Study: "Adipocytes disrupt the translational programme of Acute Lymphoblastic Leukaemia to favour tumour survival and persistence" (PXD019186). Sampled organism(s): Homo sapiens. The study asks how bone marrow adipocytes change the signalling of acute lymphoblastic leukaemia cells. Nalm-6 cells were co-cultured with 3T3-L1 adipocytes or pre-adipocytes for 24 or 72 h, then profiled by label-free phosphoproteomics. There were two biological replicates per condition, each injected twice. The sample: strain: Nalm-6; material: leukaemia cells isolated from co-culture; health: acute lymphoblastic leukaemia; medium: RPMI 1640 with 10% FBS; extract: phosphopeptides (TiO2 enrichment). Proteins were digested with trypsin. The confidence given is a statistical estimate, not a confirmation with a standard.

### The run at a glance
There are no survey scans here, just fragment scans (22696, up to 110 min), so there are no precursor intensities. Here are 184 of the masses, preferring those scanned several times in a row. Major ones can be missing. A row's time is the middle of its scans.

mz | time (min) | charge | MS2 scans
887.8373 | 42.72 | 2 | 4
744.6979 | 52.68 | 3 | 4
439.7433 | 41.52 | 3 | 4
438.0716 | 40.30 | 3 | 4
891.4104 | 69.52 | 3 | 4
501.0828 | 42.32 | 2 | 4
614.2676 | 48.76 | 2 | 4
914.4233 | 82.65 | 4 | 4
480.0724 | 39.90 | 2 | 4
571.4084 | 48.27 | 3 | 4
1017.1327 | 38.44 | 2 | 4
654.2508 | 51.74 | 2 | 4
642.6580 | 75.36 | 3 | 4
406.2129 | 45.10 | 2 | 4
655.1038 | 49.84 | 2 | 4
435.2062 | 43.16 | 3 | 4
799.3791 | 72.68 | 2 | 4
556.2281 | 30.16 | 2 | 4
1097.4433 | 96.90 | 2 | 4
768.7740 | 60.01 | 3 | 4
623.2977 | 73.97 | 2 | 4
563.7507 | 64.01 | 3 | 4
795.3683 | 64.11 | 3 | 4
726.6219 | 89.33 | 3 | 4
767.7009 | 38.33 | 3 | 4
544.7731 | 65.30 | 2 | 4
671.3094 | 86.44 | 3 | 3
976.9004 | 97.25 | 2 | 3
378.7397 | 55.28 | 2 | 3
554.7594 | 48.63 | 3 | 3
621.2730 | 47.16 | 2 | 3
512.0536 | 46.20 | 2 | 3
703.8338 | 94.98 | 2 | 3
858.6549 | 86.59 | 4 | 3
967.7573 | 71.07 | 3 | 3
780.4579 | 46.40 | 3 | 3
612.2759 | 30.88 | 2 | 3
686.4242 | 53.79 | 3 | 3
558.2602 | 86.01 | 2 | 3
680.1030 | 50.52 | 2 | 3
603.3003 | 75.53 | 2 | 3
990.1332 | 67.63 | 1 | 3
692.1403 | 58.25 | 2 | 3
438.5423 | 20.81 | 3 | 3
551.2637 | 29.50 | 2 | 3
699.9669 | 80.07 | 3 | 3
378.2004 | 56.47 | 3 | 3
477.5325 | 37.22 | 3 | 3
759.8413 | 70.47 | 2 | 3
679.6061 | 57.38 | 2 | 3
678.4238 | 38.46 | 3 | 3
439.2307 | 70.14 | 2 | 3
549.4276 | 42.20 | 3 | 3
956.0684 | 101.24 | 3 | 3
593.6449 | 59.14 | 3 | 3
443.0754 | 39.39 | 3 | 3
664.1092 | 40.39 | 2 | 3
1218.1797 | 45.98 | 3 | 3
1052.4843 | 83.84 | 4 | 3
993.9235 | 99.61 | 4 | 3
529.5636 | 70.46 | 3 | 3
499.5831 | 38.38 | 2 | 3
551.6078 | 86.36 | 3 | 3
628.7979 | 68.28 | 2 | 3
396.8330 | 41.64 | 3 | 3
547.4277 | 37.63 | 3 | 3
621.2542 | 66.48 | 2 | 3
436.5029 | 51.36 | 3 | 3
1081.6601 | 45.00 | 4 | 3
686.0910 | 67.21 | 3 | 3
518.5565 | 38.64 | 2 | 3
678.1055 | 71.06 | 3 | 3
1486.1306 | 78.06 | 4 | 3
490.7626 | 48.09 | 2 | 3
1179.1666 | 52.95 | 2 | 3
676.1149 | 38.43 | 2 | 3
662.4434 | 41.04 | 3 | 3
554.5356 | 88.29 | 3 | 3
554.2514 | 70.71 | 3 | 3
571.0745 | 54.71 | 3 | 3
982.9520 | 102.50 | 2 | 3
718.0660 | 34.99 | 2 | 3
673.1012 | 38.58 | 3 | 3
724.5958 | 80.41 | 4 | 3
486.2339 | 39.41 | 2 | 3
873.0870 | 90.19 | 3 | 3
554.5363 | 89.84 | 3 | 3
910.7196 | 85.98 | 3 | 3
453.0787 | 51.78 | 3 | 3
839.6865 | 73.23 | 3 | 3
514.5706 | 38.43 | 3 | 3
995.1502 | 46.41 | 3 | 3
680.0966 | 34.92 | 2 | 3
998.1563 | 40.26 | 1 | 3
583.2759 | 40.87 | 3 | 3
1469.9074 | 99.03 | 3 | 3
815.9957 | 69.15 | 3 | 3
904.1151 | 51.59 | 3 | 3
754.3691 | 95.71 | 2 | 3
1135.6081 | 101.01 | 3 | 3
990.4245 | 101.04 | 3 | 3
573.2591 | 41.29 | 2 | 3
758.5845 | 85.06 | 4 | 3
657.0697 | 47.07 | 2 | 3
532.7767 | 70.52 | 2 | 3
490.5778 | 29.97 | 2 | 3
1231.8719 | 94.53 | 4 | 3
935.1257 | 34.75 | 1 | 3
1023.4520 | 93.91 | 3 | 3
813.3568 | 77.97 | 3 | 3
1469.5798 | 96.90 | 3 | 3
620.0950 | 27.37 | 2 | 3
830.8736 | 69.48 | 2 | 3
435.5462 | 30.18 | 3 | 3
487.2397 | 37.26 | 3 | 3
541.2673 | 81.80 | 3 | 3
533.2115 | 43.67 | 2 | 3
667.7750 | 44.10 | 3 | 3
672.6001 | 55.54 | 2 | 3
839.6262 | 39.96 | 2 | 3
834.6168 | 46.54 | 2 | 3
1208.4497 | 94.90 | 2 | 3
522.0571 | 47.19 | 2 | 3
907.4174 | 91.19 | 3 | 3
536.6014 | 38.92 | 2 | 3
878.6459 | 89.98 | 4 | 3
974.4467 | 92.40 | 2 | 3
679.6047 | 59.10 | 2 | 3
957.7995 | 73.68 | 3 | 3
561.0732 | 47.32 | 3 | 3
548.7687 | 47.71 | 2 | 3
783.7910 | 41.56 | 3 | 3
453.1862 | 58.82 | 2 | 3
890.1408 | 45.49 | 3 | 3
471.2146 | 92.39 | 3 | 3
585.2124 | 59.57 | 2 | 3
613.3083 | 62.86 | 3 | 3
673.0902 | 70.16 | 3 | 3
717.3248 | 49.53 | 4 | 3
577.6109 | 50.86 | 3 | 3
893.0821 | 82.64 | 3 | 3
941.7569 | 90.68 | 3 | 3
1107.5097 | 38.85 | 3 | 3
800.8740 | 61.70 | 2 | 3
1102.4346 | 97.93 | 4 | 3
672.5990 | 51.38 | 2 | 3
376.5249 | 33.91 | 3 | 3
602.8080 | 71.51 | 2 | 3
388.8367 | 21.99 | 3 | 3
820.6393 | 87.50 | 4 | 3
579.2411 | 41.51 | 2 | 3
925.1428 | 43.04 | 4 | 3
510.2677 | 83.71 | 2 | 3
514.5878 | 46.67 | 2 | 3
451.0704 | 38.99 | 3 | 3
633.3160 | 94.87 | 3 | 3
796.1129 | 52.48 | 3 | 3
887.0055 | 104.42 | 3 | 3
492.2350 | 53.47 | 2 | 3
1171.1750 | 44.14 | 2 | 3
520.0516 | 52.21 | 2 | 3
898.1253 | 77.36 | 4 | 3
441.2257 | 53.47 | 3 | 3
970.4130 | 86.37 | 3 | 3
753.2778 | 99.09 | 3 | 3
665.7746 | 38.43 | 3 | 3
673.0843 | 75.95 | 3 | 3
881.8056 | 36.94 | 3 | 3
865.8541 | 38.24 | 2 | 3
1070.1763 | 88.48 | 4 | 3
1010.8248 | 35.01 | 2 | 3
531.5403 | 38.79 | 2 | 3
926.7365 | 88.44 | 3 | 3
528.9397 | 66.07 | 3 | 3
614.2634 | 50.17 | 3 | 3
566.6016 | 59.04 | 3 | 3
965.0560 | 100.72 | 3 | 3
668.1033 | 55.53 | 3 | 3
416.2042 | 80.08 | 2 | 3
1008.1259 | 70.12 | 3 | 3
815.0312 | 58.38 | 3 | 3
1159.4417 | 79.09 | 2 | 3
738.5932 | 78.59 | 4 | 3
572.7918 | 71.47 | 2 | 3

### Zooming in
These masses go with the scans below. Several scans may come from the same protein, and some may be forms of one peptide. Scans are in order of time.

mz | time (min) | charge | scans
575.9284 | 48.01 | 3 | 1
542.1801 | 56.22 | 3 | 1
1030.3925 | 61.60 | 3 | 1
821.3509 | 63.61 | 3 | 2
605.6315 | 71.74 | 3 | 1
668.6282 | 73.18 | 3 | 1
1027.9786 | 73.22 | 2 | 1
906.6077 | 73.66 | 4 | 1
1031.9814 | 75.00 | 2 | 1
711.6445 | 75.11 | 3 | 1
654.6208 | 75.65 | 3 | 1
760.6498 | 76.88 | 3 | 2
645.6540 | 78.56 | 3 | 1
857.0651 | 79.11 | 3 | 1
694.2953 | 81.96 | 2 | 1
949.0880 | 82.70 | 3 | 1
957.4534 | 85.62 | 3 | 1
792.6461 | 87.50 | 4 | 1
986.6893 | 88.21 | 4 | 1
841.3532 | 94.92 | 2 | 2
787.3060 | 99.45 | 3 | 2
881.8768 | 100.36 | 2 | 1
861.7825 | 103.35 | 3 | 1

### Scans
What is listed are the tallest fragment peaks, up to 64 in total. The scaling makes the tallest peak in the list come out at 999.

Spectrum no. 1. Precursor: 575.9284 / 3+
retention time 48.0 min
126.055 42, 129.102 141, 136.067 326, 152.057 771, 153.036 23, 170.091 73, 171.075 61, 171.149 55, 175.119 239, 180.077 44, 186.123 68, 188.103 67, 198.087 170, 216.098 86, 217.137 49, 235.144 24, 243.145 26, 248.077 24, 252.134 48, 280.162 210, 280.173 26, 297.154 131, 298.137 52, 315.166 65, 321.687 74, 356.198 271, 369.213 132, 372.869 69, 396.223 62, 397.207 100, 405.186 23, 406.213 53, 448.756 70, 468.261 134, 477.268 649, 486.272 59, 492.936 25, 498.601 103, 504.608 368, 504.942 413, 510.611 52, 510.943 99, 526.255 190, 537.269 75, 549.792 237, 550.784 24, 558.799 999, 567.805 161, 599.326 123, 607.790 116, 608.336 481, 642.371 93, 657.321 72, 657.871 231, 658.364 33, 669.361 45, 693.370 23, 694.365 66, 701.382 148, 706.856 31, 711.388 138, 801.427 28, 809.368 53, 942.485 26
Best match: QSVVYGGKS(+79.97)T(+79.97)IRDR
Match confidence: 98%
Other contenders: none close
Source protein: U4/U6 small nuclear ribonucleoprotein Prp31 (PRPF31, Q8WWY3)
Peak labels:
y1: 175.119
y9-H3PO4^2: 526.255
b2-H2O: 198.087
b3-H2O: 297.154
y10-H3PO4^2: 607.790
b4-NH3: 397.207
y5-H3PO4: 642.371
b2: 216.098
y5-H3PO4^2: 321.687
y11-H3PO4^2: 657.321
a2: 188.103
b3: 315.166
b4-H2O: 396.223
y6-H3PO4: 809.368
b3-NH3: 298.137
y12-H3PO4^2: 706.856
b8-H2O: 801.427
y4^2: 280.173
y6-H3PO4^2: 405.186

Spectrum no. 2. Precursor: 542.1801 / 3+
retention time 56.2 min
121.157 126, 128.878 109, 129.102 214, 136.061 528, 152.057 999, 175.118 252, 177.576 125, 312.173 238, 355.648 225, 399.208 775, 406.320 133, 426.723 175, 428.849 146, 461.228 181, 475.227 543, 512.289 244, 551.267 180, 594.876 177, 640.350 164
Best match: S(+79.97)C(+57.02)T(+79.97)PS(+79.97)PDQISHR
Match confidence: 95%
Other contenders: none close
Source protein: Zinc finger CCCH-type antiviral protein 1 (ZC3HAV1, Q7Z2W4)
Peak labels:
y3: 399.208
y1: 175.118
y4: 512.289
y2: 312.173
y8-H3PO4^2: 461.228
y7^2: 426.723
y5: 640.350

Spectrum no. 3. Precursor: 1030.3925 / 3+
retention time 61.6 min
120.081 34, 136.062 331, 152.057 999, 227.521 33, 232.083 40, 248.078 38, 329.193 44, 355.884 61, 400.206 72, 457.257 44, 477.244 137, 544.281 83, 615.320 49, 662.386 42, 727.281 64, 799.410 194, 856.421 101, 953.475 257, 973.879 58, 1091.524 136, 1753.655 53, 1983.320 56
Best match: HC(+57.02)DSINSDFGSESGGC(+57.02)GDSS(+79.97)PGPSASQGPR
Match confidence: 35%
Other contenders: HC(+57.02)DSINS(+79.97)DFGSESGGC(+57.02)GDSSPGPSASQGPR, probability 15%; HC(+57.02)DSINSDFGSESGGC(+57.02)GDS(+79.97)SPGPSASQGPR, probability 15%; HC(+57.02)DSINSDFGS(+79.97)ESGGC(+57.02)GDSSPGPSASQGPR, probability 10%
Source protein: Serine/threonine-protein kinase Nek9 (NEK9, Q8TD19), if the peptide is right
Peak labels (first sequence):
y10: 953.475
y8: 799.410
y10^2: 477.244
y9: 856.421
y5: 544.281
y8^2: 400.206
b6: 727.281
y6: 615.320
y4: 457.257
y3: 329.193
imm. F: 120.081

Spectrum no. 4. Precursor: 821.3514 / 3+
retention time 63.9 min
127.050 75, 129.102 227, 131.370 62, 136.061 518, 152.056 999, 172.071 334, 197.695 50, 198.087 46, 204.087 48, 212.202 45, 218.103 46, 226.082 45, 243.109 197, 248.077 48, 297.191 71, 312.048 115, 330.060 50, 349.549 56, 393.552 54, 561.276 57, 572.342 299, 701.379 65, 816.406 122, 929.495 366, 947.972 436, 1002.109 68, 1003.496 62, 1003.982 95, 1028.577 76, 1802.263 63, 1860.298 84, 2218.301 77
Best match: GNAEGS(+79.97)S(+79.97)DEEGKLVIDEPAKEK
Match confidence: 90%
Other contenders: none close
Source protein: Hepatoma-derived growth factor (HDGF, P51858)
Peak labels:
y8: 929.495
b2: 172.071
y5: 572.342
y1-H2O: 129.102
b3: 243.109
y7: 816.406
y9: 1028.577
int(PAK): 297.191
y6: 701.379
b3-NH3: 226.082

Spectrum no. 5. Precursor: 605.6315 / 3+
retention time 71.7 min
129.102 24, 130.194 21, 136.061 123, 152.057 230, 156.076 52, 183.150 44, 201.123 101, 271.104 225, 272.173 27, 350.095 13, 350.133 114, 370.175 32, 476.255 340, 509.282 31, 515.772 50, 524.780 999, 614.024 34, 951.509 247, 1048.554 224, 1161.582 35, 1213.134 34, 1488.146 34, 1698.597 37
Best match: SNS(+79.97)VSLVPPGSSHTLPR
Match confidence: 45%
Other contenders: S(+79.97)NSVSLVPPGSSHTLPR, probability 35%; SNSVS(+79.97)LVPPGSSHTLPR, probability 10%
Source protein: Rapamycin-insensitive companion of mTOR (RICTOR, Q6R327)
Peak labels (first sequence):
y10^2: 524.780
y9^2: 476.255
y9: 951.509
b3-H3PO4: 271.104
y10: 1048.554
int(SL): 201.123
y10-H2O^2: 515.772
b4-H3PO4: 370.175
y2: 272.173

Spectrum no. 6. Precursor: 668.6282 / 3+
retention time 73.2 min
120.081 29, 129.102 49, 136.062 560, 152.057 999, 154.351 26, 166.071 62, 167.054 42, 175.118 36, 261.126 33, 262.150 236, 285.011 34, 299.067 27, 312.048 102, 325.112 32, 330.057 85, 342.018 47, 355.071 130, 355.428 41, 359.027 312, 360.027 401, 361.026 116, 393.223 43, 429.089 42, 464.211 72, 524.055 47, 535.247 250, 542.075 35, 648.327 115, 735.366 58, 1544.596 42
Best match: GVHVSFTTGS(+79.97)TDSLASDSR
Match confidence: 25%
Other contenders: GVHVS(+79.97)FTTGSTDSLASDSR, probability 20%; GVHVSFTTGST(+79.97)DSLASDSR, probability 15%; GVHVSFT(+79.97)TGSTDSLASDSR, probability 15%
Source protein: Inactive tyrosine-protein kinase PRAG1 (PRAG1, Q86YV5), if the peptide is right
Peak labels (first sequence):
y5: 535.247
y2: 262.150
y6: 648.327
y4: 464.211
y7: 735.366
a2: 129.102
b4: 393.223
y1: 175.118
imm. F: 120.081

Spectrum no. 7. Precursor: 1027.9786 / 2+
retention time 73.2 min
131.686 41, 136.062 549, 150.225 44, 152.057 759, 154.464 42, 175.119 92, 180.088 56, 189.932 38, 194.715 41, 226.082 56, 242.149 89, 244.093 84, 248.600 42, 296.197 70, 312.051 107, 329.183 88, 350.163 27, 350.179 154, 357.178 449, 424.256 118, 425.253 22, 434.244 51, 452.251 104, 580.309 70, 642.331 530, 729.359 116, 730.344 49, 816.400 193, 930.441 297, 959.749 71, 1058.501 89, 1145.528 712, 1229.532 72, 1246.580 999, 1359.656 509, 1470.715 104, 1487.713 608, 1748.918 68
Best match: SSS(+79.97)LIQLTSQNSSPNQQR
Match confidence: 50%
Other contenders: S(+79.97)SSLIQLTSQNSSPNQQR, probability 35%; SS(+79.97)SLIQLTSQNSSPNQQR, probability 10%
Source protein: Cleavage and polyadenylation specificity factor subunit 4 (CPSF4, O95639)
Peak labels (first sequence):
y11: 1246.580
y10: 1145.528
y13: 1487.713
y5: 642.331
y12: 1359.656
b4-H3PO4: 357.178
y8: 930.441
y7: 816.400
y6: 729.359
y13-NH3: 1470.715
y1: 175.119
int(IQ): 242.149
y9: 1058.501
b3-H3PO4: 244.093
y11-NH3: 1229.532

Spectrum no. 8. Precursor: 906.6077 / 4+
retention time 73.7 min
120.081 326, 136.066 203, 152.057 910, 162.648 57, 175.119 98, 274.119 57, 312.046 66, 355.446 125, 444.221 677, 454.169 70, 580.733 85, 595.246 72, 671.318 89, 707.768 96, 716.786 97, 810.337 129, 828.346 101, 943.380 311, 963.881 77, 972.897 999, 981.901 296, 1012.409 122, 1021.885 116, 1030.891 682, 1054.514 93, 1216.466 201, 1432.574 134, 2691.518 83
Best match: DSGHGSTSVDSEGFSIPDTGSHC(+57.02)SSEYAASS(+79.97)PGDR
Match confidence: 45%
Other contenders: DSGHGSTSVDSEGFSIPDTGSHC(+57.02)SSEYAAS(+79.97)SPGDR, probability 15%
Source protein: Mismatch repair endonuclease PMS2 (PMS2, P54278), if the peptide is right
Peak labels (first sequence):
y19^2: 1030.891
y4: 444.221
imm. F: 120.081
b10: 943.380
y19-H3PO4^2: 981.901
b13: 1216.466
b15-H2O: 1432.574
b9-H2O: 810.337
b11-H2O: 1012.409
y19-H2O^2: 1021.885
b9: 828.346
y1: 175.119
b15-H2O^2: 716.786
y7-H3PO4: 671.318
int(PDTGSH): 595.246
b5: 454.169

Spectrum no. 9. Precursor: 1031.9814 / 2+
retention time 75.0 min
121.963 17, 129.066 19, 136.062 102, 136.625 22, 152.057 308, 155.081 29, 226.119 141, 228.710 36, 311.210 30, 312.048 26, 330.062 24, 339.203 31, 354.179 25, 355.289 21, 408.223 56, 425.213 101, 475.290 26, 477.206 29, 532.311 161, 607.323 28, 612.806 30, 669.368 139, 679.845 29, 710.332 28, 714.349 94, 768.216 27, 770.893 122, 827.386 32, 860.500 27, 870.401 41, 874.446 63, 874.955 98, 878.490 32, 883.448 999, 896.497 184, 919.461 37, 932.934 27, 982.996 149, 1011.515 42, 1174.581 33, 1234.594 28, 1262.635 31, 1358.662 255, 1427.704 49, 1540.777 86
Best match: AGAPGALS(+79.97)PSYDGGLHGLQSK
Match confidence: 99%
Other contenders: none close
Source protein: Isoform E47 of Transcription factor E2-alpha (TCF3, P15923-2) (or a close relative)
Peak labels:
y18-H3PO4^2: 883.448
y13: 1358.662
y9: 896.497
y5: 532.311
parent-H3PO4^2: 982.996
int(GAP): 226.119
y6: 669.368
y15-H3PO4^2: 770.893
b6: 425.213
y14-H3PO4^2: 714.349
y15-H3PO4: 1540.777
y14-H3PO4: 1427.704
y10: 1011.515
y11: 1174.581
y9-H2O: 878.490
int(PGAL): 339.203
int(PG): 155.081
y13^2: 679.845
b8-H3PO4: 607.323
y4: 475.290
b5: 354.179
b2: 129.066

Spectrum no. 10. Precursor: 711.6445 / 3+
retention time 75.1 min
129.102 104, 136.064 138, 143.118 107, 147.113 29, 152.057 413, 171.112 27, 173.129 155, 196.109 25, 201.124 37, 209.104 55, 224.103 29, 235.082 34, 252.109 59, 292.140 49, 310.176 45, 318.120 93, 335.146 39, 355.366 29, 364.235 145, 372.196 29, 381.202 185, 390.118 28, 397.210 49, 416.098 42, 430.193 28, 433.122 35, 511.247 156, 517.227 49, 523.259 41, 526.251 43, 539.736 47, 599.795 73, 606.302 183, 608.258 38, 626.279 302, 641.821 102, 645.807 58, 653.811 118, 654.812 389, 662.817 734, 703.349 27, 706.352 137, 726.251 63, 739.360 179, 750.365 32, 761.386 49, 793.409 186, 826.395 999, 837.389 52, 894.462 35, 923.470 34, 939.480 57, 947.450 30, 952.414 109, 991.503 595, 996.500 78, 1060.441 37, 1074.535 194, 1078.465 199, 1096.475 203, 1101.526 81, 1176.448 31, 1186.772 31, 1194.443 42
Best match: IIHGSES(+79.97)MDSGISLDNSYK
Match confidence: 55%
Other contenders: IIHGS(+79.97)ESMDSGISLDNSYK, probability 40%
Source protein: Caspase-3 (CASP3, P42574)
Peak labels (first sequence):
y7: 826.395
y5: 626.279
b11-H3PO4: 1096.475
y6: 739.360
y4: 511.247
b3: 364.235
b7-H3PO4: 706.352
b9-H3PO4: 952.414
y1-H2O: 129.102
y9: 996.500
y8: 939.480
b8-H3PO4: 837.389
y3: 397.210
y2: 310.176
b11: 1194.443
b11-H2O: 1176.448
y1: 147.113
int(SLDN): 430.193

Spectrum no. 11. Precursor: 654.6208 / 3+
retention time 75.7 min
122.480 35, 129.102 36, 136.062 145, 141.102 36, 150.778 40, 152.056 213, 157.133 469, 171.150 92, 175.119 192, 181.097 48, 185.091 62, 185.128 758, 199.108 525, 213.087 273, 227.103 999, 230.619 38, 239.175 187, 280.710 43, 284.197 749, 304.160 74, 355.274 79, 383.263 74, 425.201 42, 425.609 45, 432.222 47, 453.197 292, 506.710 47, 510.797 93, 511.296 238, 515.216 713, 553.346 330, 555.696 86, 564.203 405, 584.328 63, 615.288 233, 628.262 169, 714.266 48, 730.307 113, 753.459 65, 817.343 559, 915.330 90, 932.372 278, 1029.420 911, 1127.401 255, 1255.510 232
Best match: ALVVPEPEPDSDS(+79.97)NQER
Match confidence: 99%
Other contenders: none close
Source protein: E3 ubiquitin-protein ligase BRE1A (RNF20, Q5VTR2)
Peak labels:
int(PE): 227.103
y9-H3PO4: 1029.420
b2: 185.128
b3: 284.197
y9-H3PO4^2: 515.216
y7-H3PO4: 817.343
int(PE-CO): 199.108
a2: 157.133
y9^2: 564.203
int(PEPE): 453.197
y8-H3PO4: 932.372
int(PD): 213.087
y9: 1127.401
y5-H3PO4: 615.288
y11-H3PO4: 1255.510
y1: 175.119
y11-H3PO4^2: 628.262
y6-H3PO4: 730.307
y7: 915.330
y9-NH3^2: 555.696
y2: 304.160
b4: 383.263
int(PD-CO): 185.091
y3: 432.222

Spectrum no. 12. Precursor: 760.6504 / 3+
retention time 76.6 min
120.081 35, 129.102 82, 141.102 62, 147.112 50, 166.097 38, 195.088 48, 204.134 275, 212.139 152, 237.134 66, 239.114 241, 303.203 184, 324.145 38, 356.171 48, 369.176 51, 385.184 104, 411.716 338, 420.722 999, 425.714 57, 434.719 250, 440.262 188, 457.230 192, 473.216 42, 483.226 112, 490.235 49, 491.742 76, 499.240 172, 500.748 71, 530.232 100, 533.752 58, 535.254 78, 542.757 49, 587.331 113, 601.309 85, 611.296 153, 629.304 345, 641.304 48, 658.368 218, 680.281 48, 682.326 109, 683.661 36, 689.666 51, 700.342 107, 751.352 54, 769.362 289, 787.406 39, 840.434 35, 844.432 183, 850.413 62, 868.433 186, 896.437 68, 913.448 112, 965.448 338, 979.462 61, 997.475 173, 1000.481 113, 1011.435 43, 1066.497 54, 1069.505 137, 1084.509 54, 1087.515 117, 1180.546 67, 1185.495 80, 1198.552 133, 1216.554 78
Best match: HTFSGVAS(+79.97)VESSS(+79.97)GEAFHVGK
Match confidence: 98%
Other contenders: none close
Source protein: Alpha-2-HS-glycoprotein (AHSG, P12763, Bos taurus), a common contaminant
Peak labels:
b6: 629.304
b8-H3PO4: 769.362
y2: 204.134
b9-H3PO4^2: 434.719
b2: 239.114
y6: 658.368
y9-H3PO4^2: 457.230
y4: 440.262
b9-H3PO4: 868.433
y3: 303.203
y8: 844.432
b10-H3PO4: 997.475
b10-H3PO4^2: 499.240
b6-H2O: 611.296
y11-H3PO4: 1087.515
y10-H3PO4: 1000.481
y5: 587.331
y9-H3PO4: 913.448
b7-H2O: 682.326
b7: 700.342
b8-H3PO4^2: 385.184
b5: 530.232
a6: 601.309
y1-H2O: 129.102
y11: 1185.495
y12-H3PO4: 1216.554
y10-H3PO4^2: 500.748
int(HV): 237.134
b11-H3PO4: 1084.509
y1: 147.112
b11-H3PO4^2: 542.757
int(AFH): 356.171
y9: 1011.435
b4: 473.216
y7: 787.406
imm. F: 120.081

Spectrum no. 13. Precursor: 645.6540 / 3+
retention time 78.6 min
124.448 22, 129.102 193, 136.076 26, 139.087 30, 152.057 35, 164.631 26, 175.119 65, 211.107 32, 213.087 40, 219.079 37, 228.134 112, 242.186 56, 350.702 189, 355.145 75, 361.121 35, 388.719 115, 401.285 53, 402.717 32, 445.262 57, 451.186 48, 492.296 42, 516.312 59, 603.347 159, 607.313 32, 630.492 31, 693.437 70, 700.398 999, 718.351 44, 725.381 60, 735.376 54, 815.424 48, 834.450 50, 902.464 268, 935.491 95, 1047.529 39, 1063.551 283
Best match: IKTEPSS(+79.97)PLSDPSDIIR
Match confidence: 70%
Other contenders: IKTEPS(+79.97)SPLSDPSDIIR, probability 20%; IKT(+79.97)EPSSPLSDPSDIIR, probability 10%
Source protein: Zinc finger and BTB domain-containing protein 21 (ZBTB21, Q9ULJ3)
Peak labels (first sequence):
y6: 700.398
y8: 902.464
y6^2: 350.702
y5: 603.347
y1: 175.119
b7-H3PO4: 725.381
y4: 516.312
b2: 242.186
y3: 401.285
y7: 815.424
int(DP): 213.087

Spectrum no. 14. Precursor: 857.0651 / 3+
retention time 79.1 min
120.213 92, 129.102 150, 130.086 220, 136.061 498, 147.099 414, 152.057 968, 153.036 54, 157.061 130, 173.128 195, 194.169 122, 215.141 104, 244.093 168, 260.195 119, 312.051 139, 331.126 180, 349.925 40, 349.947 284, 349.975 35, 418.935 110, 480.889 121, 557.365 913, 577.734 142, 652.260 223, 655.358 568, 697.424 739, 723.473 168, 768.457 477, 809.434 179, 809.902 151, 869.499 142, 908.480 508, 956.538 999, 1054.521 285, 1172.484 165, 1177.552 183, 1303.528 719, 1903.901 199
Best match: SSSSSSQPEHSAMLVSTAAS(+79.97)PSLIK
Match confidence: 90%
Other contenders: none close
Source protein: Lamina-associated polypeptide 2, isoform alpha (TMPO, P42166)
Peak labels:
y10-H3PO4: 956.538
y5: 557.365
y7-H3PO4: 697.424
b13: 1303.528
y8-H3PO4: 768.457
y10: 1054.521
b13^2: 652.260
y1-NH3: 130.086
b4-H2O: 331.126
b3-H2O: 244.093
b12: 1172.484
y1-H2O: 129.102
y9-H3PO4: 869.499
b12-H2O^2: 577.734
b2-H2O: 157.061
y2: 260.195

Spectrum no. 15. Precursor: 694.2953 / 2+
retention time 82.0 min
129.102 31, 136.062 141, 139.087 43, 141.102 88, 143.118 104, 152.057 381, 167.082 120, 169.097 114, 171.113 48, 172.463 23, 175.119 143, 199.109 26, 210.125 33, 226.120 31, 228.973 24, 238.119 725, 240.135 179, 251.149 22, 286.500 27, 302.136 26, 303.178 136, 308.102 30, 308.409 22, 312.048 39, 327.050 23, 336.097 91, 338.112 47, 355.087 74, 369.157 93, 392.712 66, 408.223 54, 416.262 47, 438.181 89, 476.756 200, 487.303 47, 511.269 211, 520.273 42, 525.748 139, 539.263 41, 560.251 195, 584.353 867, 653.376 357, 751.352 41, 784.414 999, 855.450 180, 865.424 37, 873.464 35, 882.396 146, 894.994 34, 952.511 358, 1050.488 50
Best match: GLS(+79.97)PAMS(+79.97)PALQR
Match confidence: 99%
Other contenders: none close
Source protein: Splicing factor ESS-2 homolog (ESS2, Q96DF8)
Peak labels:
y7-H3PO4: 784.414
y5: 584.353
y9-H3PO4: 952.511
y6-H3PO4: 653.376
y9-H3PO4^2: 476.756
y10-H3PO4^2: 560.251
y8-H3PO4: 855.450
b3-H3PO4: 240.135
y7: 882.396
y1: 175.119
y9^2: 525.748
y2: 303.178
int(PA): 169.097
a2: 143.118
int(S(+79.97)PA): 336.097
int(PA-CO): 141.102
y7-H3PO4^2: 392.712
b5-H3PO4: 408.223
y9: 1050.488
b2: 171.113
y3: 416.262
y4: 487.303
b3: 338.112
b6-H3PO4: 539.263
y6: 751.352

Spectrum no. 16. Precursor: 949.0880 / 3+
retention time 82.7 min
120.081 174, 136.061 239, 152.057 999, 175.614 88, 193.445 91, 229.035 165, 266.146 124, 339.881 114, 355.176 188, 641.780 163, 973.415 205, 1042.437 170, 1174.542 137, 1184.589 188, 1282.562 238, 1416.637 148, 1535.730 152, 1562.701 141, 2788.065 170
Best match: RNDEITDESLENFPSSTVAGGSQS(+79.97)PK
Match confidence: 40%
Other contenders: RNDEITDESLENFPSSTVAGGS(+79.97)QSPK, probability 10%; RNDEITDESLENFPSS(+79.97)TVAGGSQSPK, probability 5%
Source protein: Protein artemis (DCLRE1C, Q96SD1), if the peptide is right
Peak labels (first sequence):
y13: 1282.562
b8: 973.415
y13-H3PO4: 1184.589
imm. F: 120.081
b9-H2O: 1042.437
y13^2: 641.780
b12: 1416.637

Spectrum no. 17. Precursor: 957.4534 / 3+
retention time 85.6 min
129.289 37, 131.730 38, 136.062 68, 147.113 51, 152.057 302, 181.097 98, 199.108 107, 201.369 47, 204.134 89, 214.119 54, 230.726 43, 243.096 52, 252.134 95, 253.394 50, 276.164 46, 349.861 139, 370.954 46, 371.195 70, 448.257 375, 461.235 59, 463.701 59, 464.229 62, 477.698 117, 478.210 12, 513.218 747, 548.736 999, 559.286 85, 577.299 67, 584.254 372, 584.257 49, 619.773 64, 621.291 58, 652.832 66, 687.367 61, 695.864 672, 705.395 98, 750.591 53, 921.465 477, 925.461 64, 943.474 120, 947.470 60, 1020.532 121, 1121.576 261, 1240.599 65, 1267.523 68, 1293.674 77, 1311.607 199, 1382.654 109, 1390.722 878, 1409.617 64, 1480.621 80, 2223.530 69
Best match: (+42.01)-AEPPS(+79.97)PVHC(+57.02)VAAAAPTATVSEKEPFGK
Match confidence: 99%
Other contenders: none close
Source protein: Lysine-specific demethylase RSBN1L (RSBN1L, Q6PCB5)
Peak labels:
y13: 1390.722
y13^2: 695.864
y8: 921.465
y4: 448.257
y10: 1121.576
b13-H3PO4: 1311.607
y9: 1020.532
b14-H3PO4: 1382.654
int(PT): 199.108
int(PT-H2O): 181.097
y6: 705.395
y2: 204.134
y5-H2O: 559.286
b14: 1480.621
y12: 1293.674
int(PTAT): 371.195
b11: 1267.523
y5: 577.299
b12-H3PO4: 1240.599
b13: 1409.617
y8^2: 461.235
int(AAA): 214.119
b2: 243.096
y1: 147.113

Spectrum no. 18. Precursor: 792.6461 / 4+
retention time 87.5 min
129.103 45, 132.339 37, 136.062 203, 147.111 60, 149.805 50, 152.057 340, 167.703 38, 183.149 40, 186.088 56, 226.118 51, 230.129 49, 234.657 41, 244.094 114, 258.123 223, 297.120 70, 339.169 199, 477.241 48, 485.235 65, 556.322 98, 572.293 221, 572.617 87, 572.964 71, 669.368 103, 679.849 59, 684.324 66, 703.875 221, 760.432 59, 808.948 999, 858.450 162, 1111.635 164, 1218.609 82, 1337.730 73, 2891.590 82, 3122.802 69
Best match: ENLQPQSSGVQGQVPIS(+79.97)PEPLQRPEMLK picked at isotope +1
Match confidence: 90%
Other contenders: none close
Source protein: CUE domain-containing protein 2 (CUEDC2, Q9H467)
Peak labels:
y14-H3PO4^2: 808.948
y12-H3PO4^2: 703.875
y14^3: 572.293
b3-H2O: 339.169
y9: 1111.635
b2: 244.094
y11^2: 669.368
y9^2: 556.322
y11: 1337.730
b4: 485.235
y1: 147.111
int(QG): 186.088
int(QP): 226.118
y1-H2O: 129.103

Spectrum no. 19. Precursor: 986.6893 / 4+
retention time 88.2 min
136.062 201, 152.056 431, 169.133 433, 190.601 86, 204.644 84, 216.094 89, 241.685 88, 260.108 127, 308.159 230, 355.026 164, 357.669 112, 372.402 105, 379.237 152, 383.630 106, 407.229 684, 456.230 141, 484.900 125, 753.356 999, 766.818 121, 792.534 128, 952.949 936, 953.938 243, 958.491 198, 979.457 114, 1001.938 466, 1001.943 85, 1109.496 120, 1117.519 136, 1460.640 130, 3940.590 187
Best match: (-17.03)-QVPVMQGTGM(+15.99)QGASIQGGSQPGGFSPGQNQVT(+79.97)PQDHEK
Match confidence: 30%
Other contenders: (-17.03)-QVPVM(+15.99)QGTGMQGASIQGGSQPGGFS(+79.97)PGQNQVTPQDHEK, probability 20%; (-17.03)-QVPVM(+15.99)QGTGMQGASIQGGSQPGGFSPGQNQVT(+79.97)PQDHEK, probability 10%
Source protein: Cleavage stimulation factor subunit 2 (CSTF2, P33240), if the peptide is right
Peak labels (first sequence):
y6: 753.356
y18-H3PO4^2: 952.949
b4: 407.229
y18^2: 1001.938
b3: 308.159
a4: 379.237
int(PVMQ): 456.230
y22-H3PO4^2: 1117.519
y12: 1460.640
int(MQ): 260.108
y20^2: 1109.496

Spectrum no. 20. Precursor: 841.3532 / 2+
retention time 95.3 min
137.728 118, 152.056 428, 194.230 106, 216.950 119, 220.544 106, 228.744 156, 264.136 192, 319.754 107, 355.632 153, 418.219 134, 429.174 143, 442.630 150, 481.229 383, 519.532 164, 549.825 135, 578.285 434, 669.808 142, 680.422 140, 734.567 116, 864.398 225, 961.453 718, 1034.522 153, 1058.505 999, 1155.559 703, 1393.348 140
Best match: SGTNS(+79.97)PPPPFSDWGR
Match confidence: 80%
Other contenders: S(+79.97)GTNSPPPPFSDWGR, probability 5%
Source protein: F-box only protein 4 (FBXO4, Q9UKT5)
Peak labels (first sequence):
y9: 1058.505
y8: 961.453
y10: 1155.559
y10^2: 578.285
y8^2: 481.229
y7: 864.398
b5-H3PO4: 429.174
y12-H3PO4^2: 669.808
y3: 418.219

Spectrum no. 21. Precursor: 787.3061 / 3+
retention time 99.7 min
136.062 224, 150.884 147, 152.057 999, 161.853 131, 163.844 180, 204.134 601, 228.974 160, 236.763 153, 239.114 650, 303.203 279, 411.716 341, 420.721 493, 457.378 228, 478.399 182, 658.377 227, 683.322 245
Best match: HTFS(+79.97)GVASVES(+79.97)SS(+79.97)GEAFHVGK
Match confidence: 5%
Other contenders: HTFS(+79.97)GVASVES(+79.97)S(+79.97)SGEAFHVGK, probability 5%; HTFS(+79.97)GVAS(+79.97)VES(+79.97)SSGEAFHVGK, probability 5%; HTFS(+79.97)GVAS(+79.97)VESSS(+79.97)GEAFHVGK, probability 5%
Source protein: Alpha-2-HS-glycoprotein (AHSG, P12763, Bos taurus), a common contaminant, if the peptide is right
Peak labels (first sequence):
b2: 239.114
y2: 204.134
y3: 303.203
y6: 658.377

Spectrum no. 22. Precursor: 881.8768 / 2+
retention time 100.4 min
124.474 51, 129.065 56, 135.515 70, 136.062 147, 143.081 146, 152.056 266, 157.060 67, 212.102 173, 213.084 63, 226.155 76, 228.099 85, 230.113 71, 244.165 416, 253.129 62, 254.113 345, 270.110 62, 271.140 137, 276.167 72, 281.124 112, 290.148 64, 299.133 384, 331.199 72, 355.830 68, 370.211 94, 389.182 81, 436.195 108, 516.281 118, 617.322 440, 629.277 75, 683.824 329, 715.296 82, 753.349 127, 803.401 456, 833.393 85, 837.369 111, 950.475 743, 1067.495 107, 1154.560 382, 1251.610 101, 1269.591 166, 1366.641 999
Best match: AASS(+79.97)PDGFFWTQGSPK
Match confidence: 85%
Other contenders: AAS(+79.97)SPDGFFWTQGSPK, probability 15%
Source protein: Inactive tyrosine-protein kinase PRAG1 (PRAG1, Q86YV5)
Peak labels (first sequence):
y12: 1366.641
y8: 950.475
y7: 803.401
y6: 617.322
y2: 244.165
b4-H3PO4: 299.133
y10: 1154.560
y12^2: 683.824
b3-H2O: 212.102
y11: 1269.591
b2: 143.081
y5: 516.281
y4-H2O: 370.211
b8-H3PO4: 715.296
y2-H2O: 226.155
y3: 331.199
b3: 230.113
int(PD): 213.084
int(PDG): 270.110

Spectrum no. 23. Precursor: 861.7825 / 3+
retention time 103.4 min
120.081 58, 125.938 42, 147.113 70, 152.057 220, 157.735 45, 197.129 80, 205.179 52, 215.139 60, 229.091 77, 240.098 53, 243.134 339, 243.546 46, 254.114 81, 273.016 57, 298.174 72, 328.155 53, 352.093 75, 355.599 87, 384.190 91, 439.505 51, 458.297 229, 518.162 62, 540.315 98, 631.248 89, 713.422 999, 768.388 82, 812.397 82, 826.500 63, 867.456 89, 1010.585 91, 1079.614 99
Best match: IEIPVTPTGQSVPSS(+79.97)PSIPGTPTLK
Match confidence: 70%
Other contenders: IEIPVTPTGQSVPS(+79.97)SPSIPGTPTLK, probability 5%; IEIPVTPTGQS(+79.97)VPSSPSIPGTPTLK, probability 5%; IEIPVT(+79.97)PTGQSVPSSPSIPGTPTLK, probability 5%
Source protein: mRNA (2'-O-methyladenosine-N(6)-)-methyltransferase (PCIF1, Q9H4Z3)
Peak labels (first sequence):
y7: 713.422
b2: 243.134
y4: 458.297
y11-H3PO4: 1079.614
y11-H3PO4^2: 540.315
y10: 1010.585
int(PTGQ): 384.190
int(PV): 197.129
int(PSS(+79.97)): 352.093
int(PVT): 298.174
y1: 147.113
y8: 826.500
a2: 215.139

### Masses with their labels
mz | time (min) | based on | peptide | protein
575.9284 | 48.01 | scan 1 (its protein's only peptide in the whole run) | QSVVYGGKS(+79.97)T(+79.97)IRDR | PRPF31 (rests on one peptide)
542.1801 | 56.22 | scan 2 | S(+79.97)C(+57.02)T(+79.97)PS(+79.97)PDQISHR | ZC3HAV1
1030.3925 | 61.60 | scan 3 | HC(+57.02)DSINSDFGSESGGC(+57.02)GDSS(+79.97)PGPSASQGPR (only a guess) | NEK9, if the peptide is right
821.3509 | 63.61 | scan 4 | GNAEGS(+79.97)S(+79.97)DEEGKLVIDEPAKEK | HDGF
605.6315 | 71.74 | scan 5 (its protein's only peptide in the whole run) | SNS(+79.97)VSLVPPGSSHTLPR (site uncertain) | RICTOR (rests on one peptide)
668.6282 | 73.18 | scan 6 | GVHVSFTTGS(+79.97)TDSLASDSR (only a guess) | PRAG1, if the peptide is right
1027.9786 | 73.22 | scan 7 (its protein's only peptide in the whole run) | SSS(+79.97)LIQLTSQNSSPNQQR (site uncertain) | CPSF4 (rests on one peptide)
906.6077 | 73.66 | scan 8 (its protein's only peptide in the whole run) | DSGHGSTSVDSEGFSIPDTGSHC(+57.02)SSEYAASS(+79.97)PGDR (only a guess) | PMS2, if the peptide is right (rests on one peptide)
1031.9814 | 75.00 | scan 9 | AGAPGALS(+79.97)PSYDGGLHGLQSK | TCF3 (or a close relative)
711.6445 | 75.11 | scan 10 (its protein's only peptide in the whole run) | IIHGSES(+79.97)MDSGISLDNSYK (site uncertain) | CASP3 (rests on one peptide)
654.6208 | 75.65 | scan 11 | ALVVPEPEPDSDS(+79.97)NQER | RNF20
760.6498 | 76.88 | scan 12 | HTFSGVAS(+79.97)VESSS(+79.97)GEAFHVGK | AHSG of Bos taurus, a contaminant
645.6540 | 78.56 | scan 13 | IKTEPSS(+79.97)PLSDPSDIIR (site uncertain) | ZBTB21
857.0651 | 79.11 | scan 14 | SSSSSSQPEHSAMLVSTAAS(+79.97)PSLIK | TMPO
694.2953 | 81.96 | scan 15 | GLS(+79.97)PAMS(+79.97)PALQR | ESS2
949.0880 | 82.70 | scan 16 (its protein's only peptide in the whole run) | RNDEITDESLENFPSSTVAGGSQS(+79.97)PK (only a guess) | DCLRE1C, if the peptide is right (rests on one peptide)
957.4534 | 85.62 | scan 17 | (+42.01)-AEPPS(+79.97)PVHC(+57.02)VAAAAPTATVSEKEPFGK | RSBN1L
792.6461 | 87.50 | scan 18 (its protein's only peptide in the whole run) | ENLQPQSSGVQGQVPIS(+79.97)PEPLQRPEMLK picked at isotope +1 | CUEDC2 (rests on one peptide)
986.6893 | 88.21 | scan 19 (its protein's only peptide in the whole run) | (-17.03)-QVPVMQGTGM(+15.99)QGASIQGGSQPGGFSPGQNQVT(+79.97)PQDHEK (only a guess) | CSTF2, if the peptide is right (rests on one peptide)
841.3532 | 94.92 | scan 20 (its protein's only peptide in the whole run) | SGTNS(+79.97)PPPPFSDWGR (site uncertain) | FBXO4 (rests on one peptide)
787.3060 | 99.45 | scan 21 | HTFS(+79.97)GVASVES(+79.97)SS(+79.97)GEAFHVGK (only a guess) | AHSG of Bos taurus, a contaminant, if the peptide is right
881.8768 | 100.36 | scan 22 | AASS(+79.97)PDGFFWTQGSPK (site uncertain) | PRAG1
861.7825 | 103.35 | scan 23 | IEIPVTPTGQSVPSS(+79.97)PSIPGTPTLK (site uncertain) | PCIF1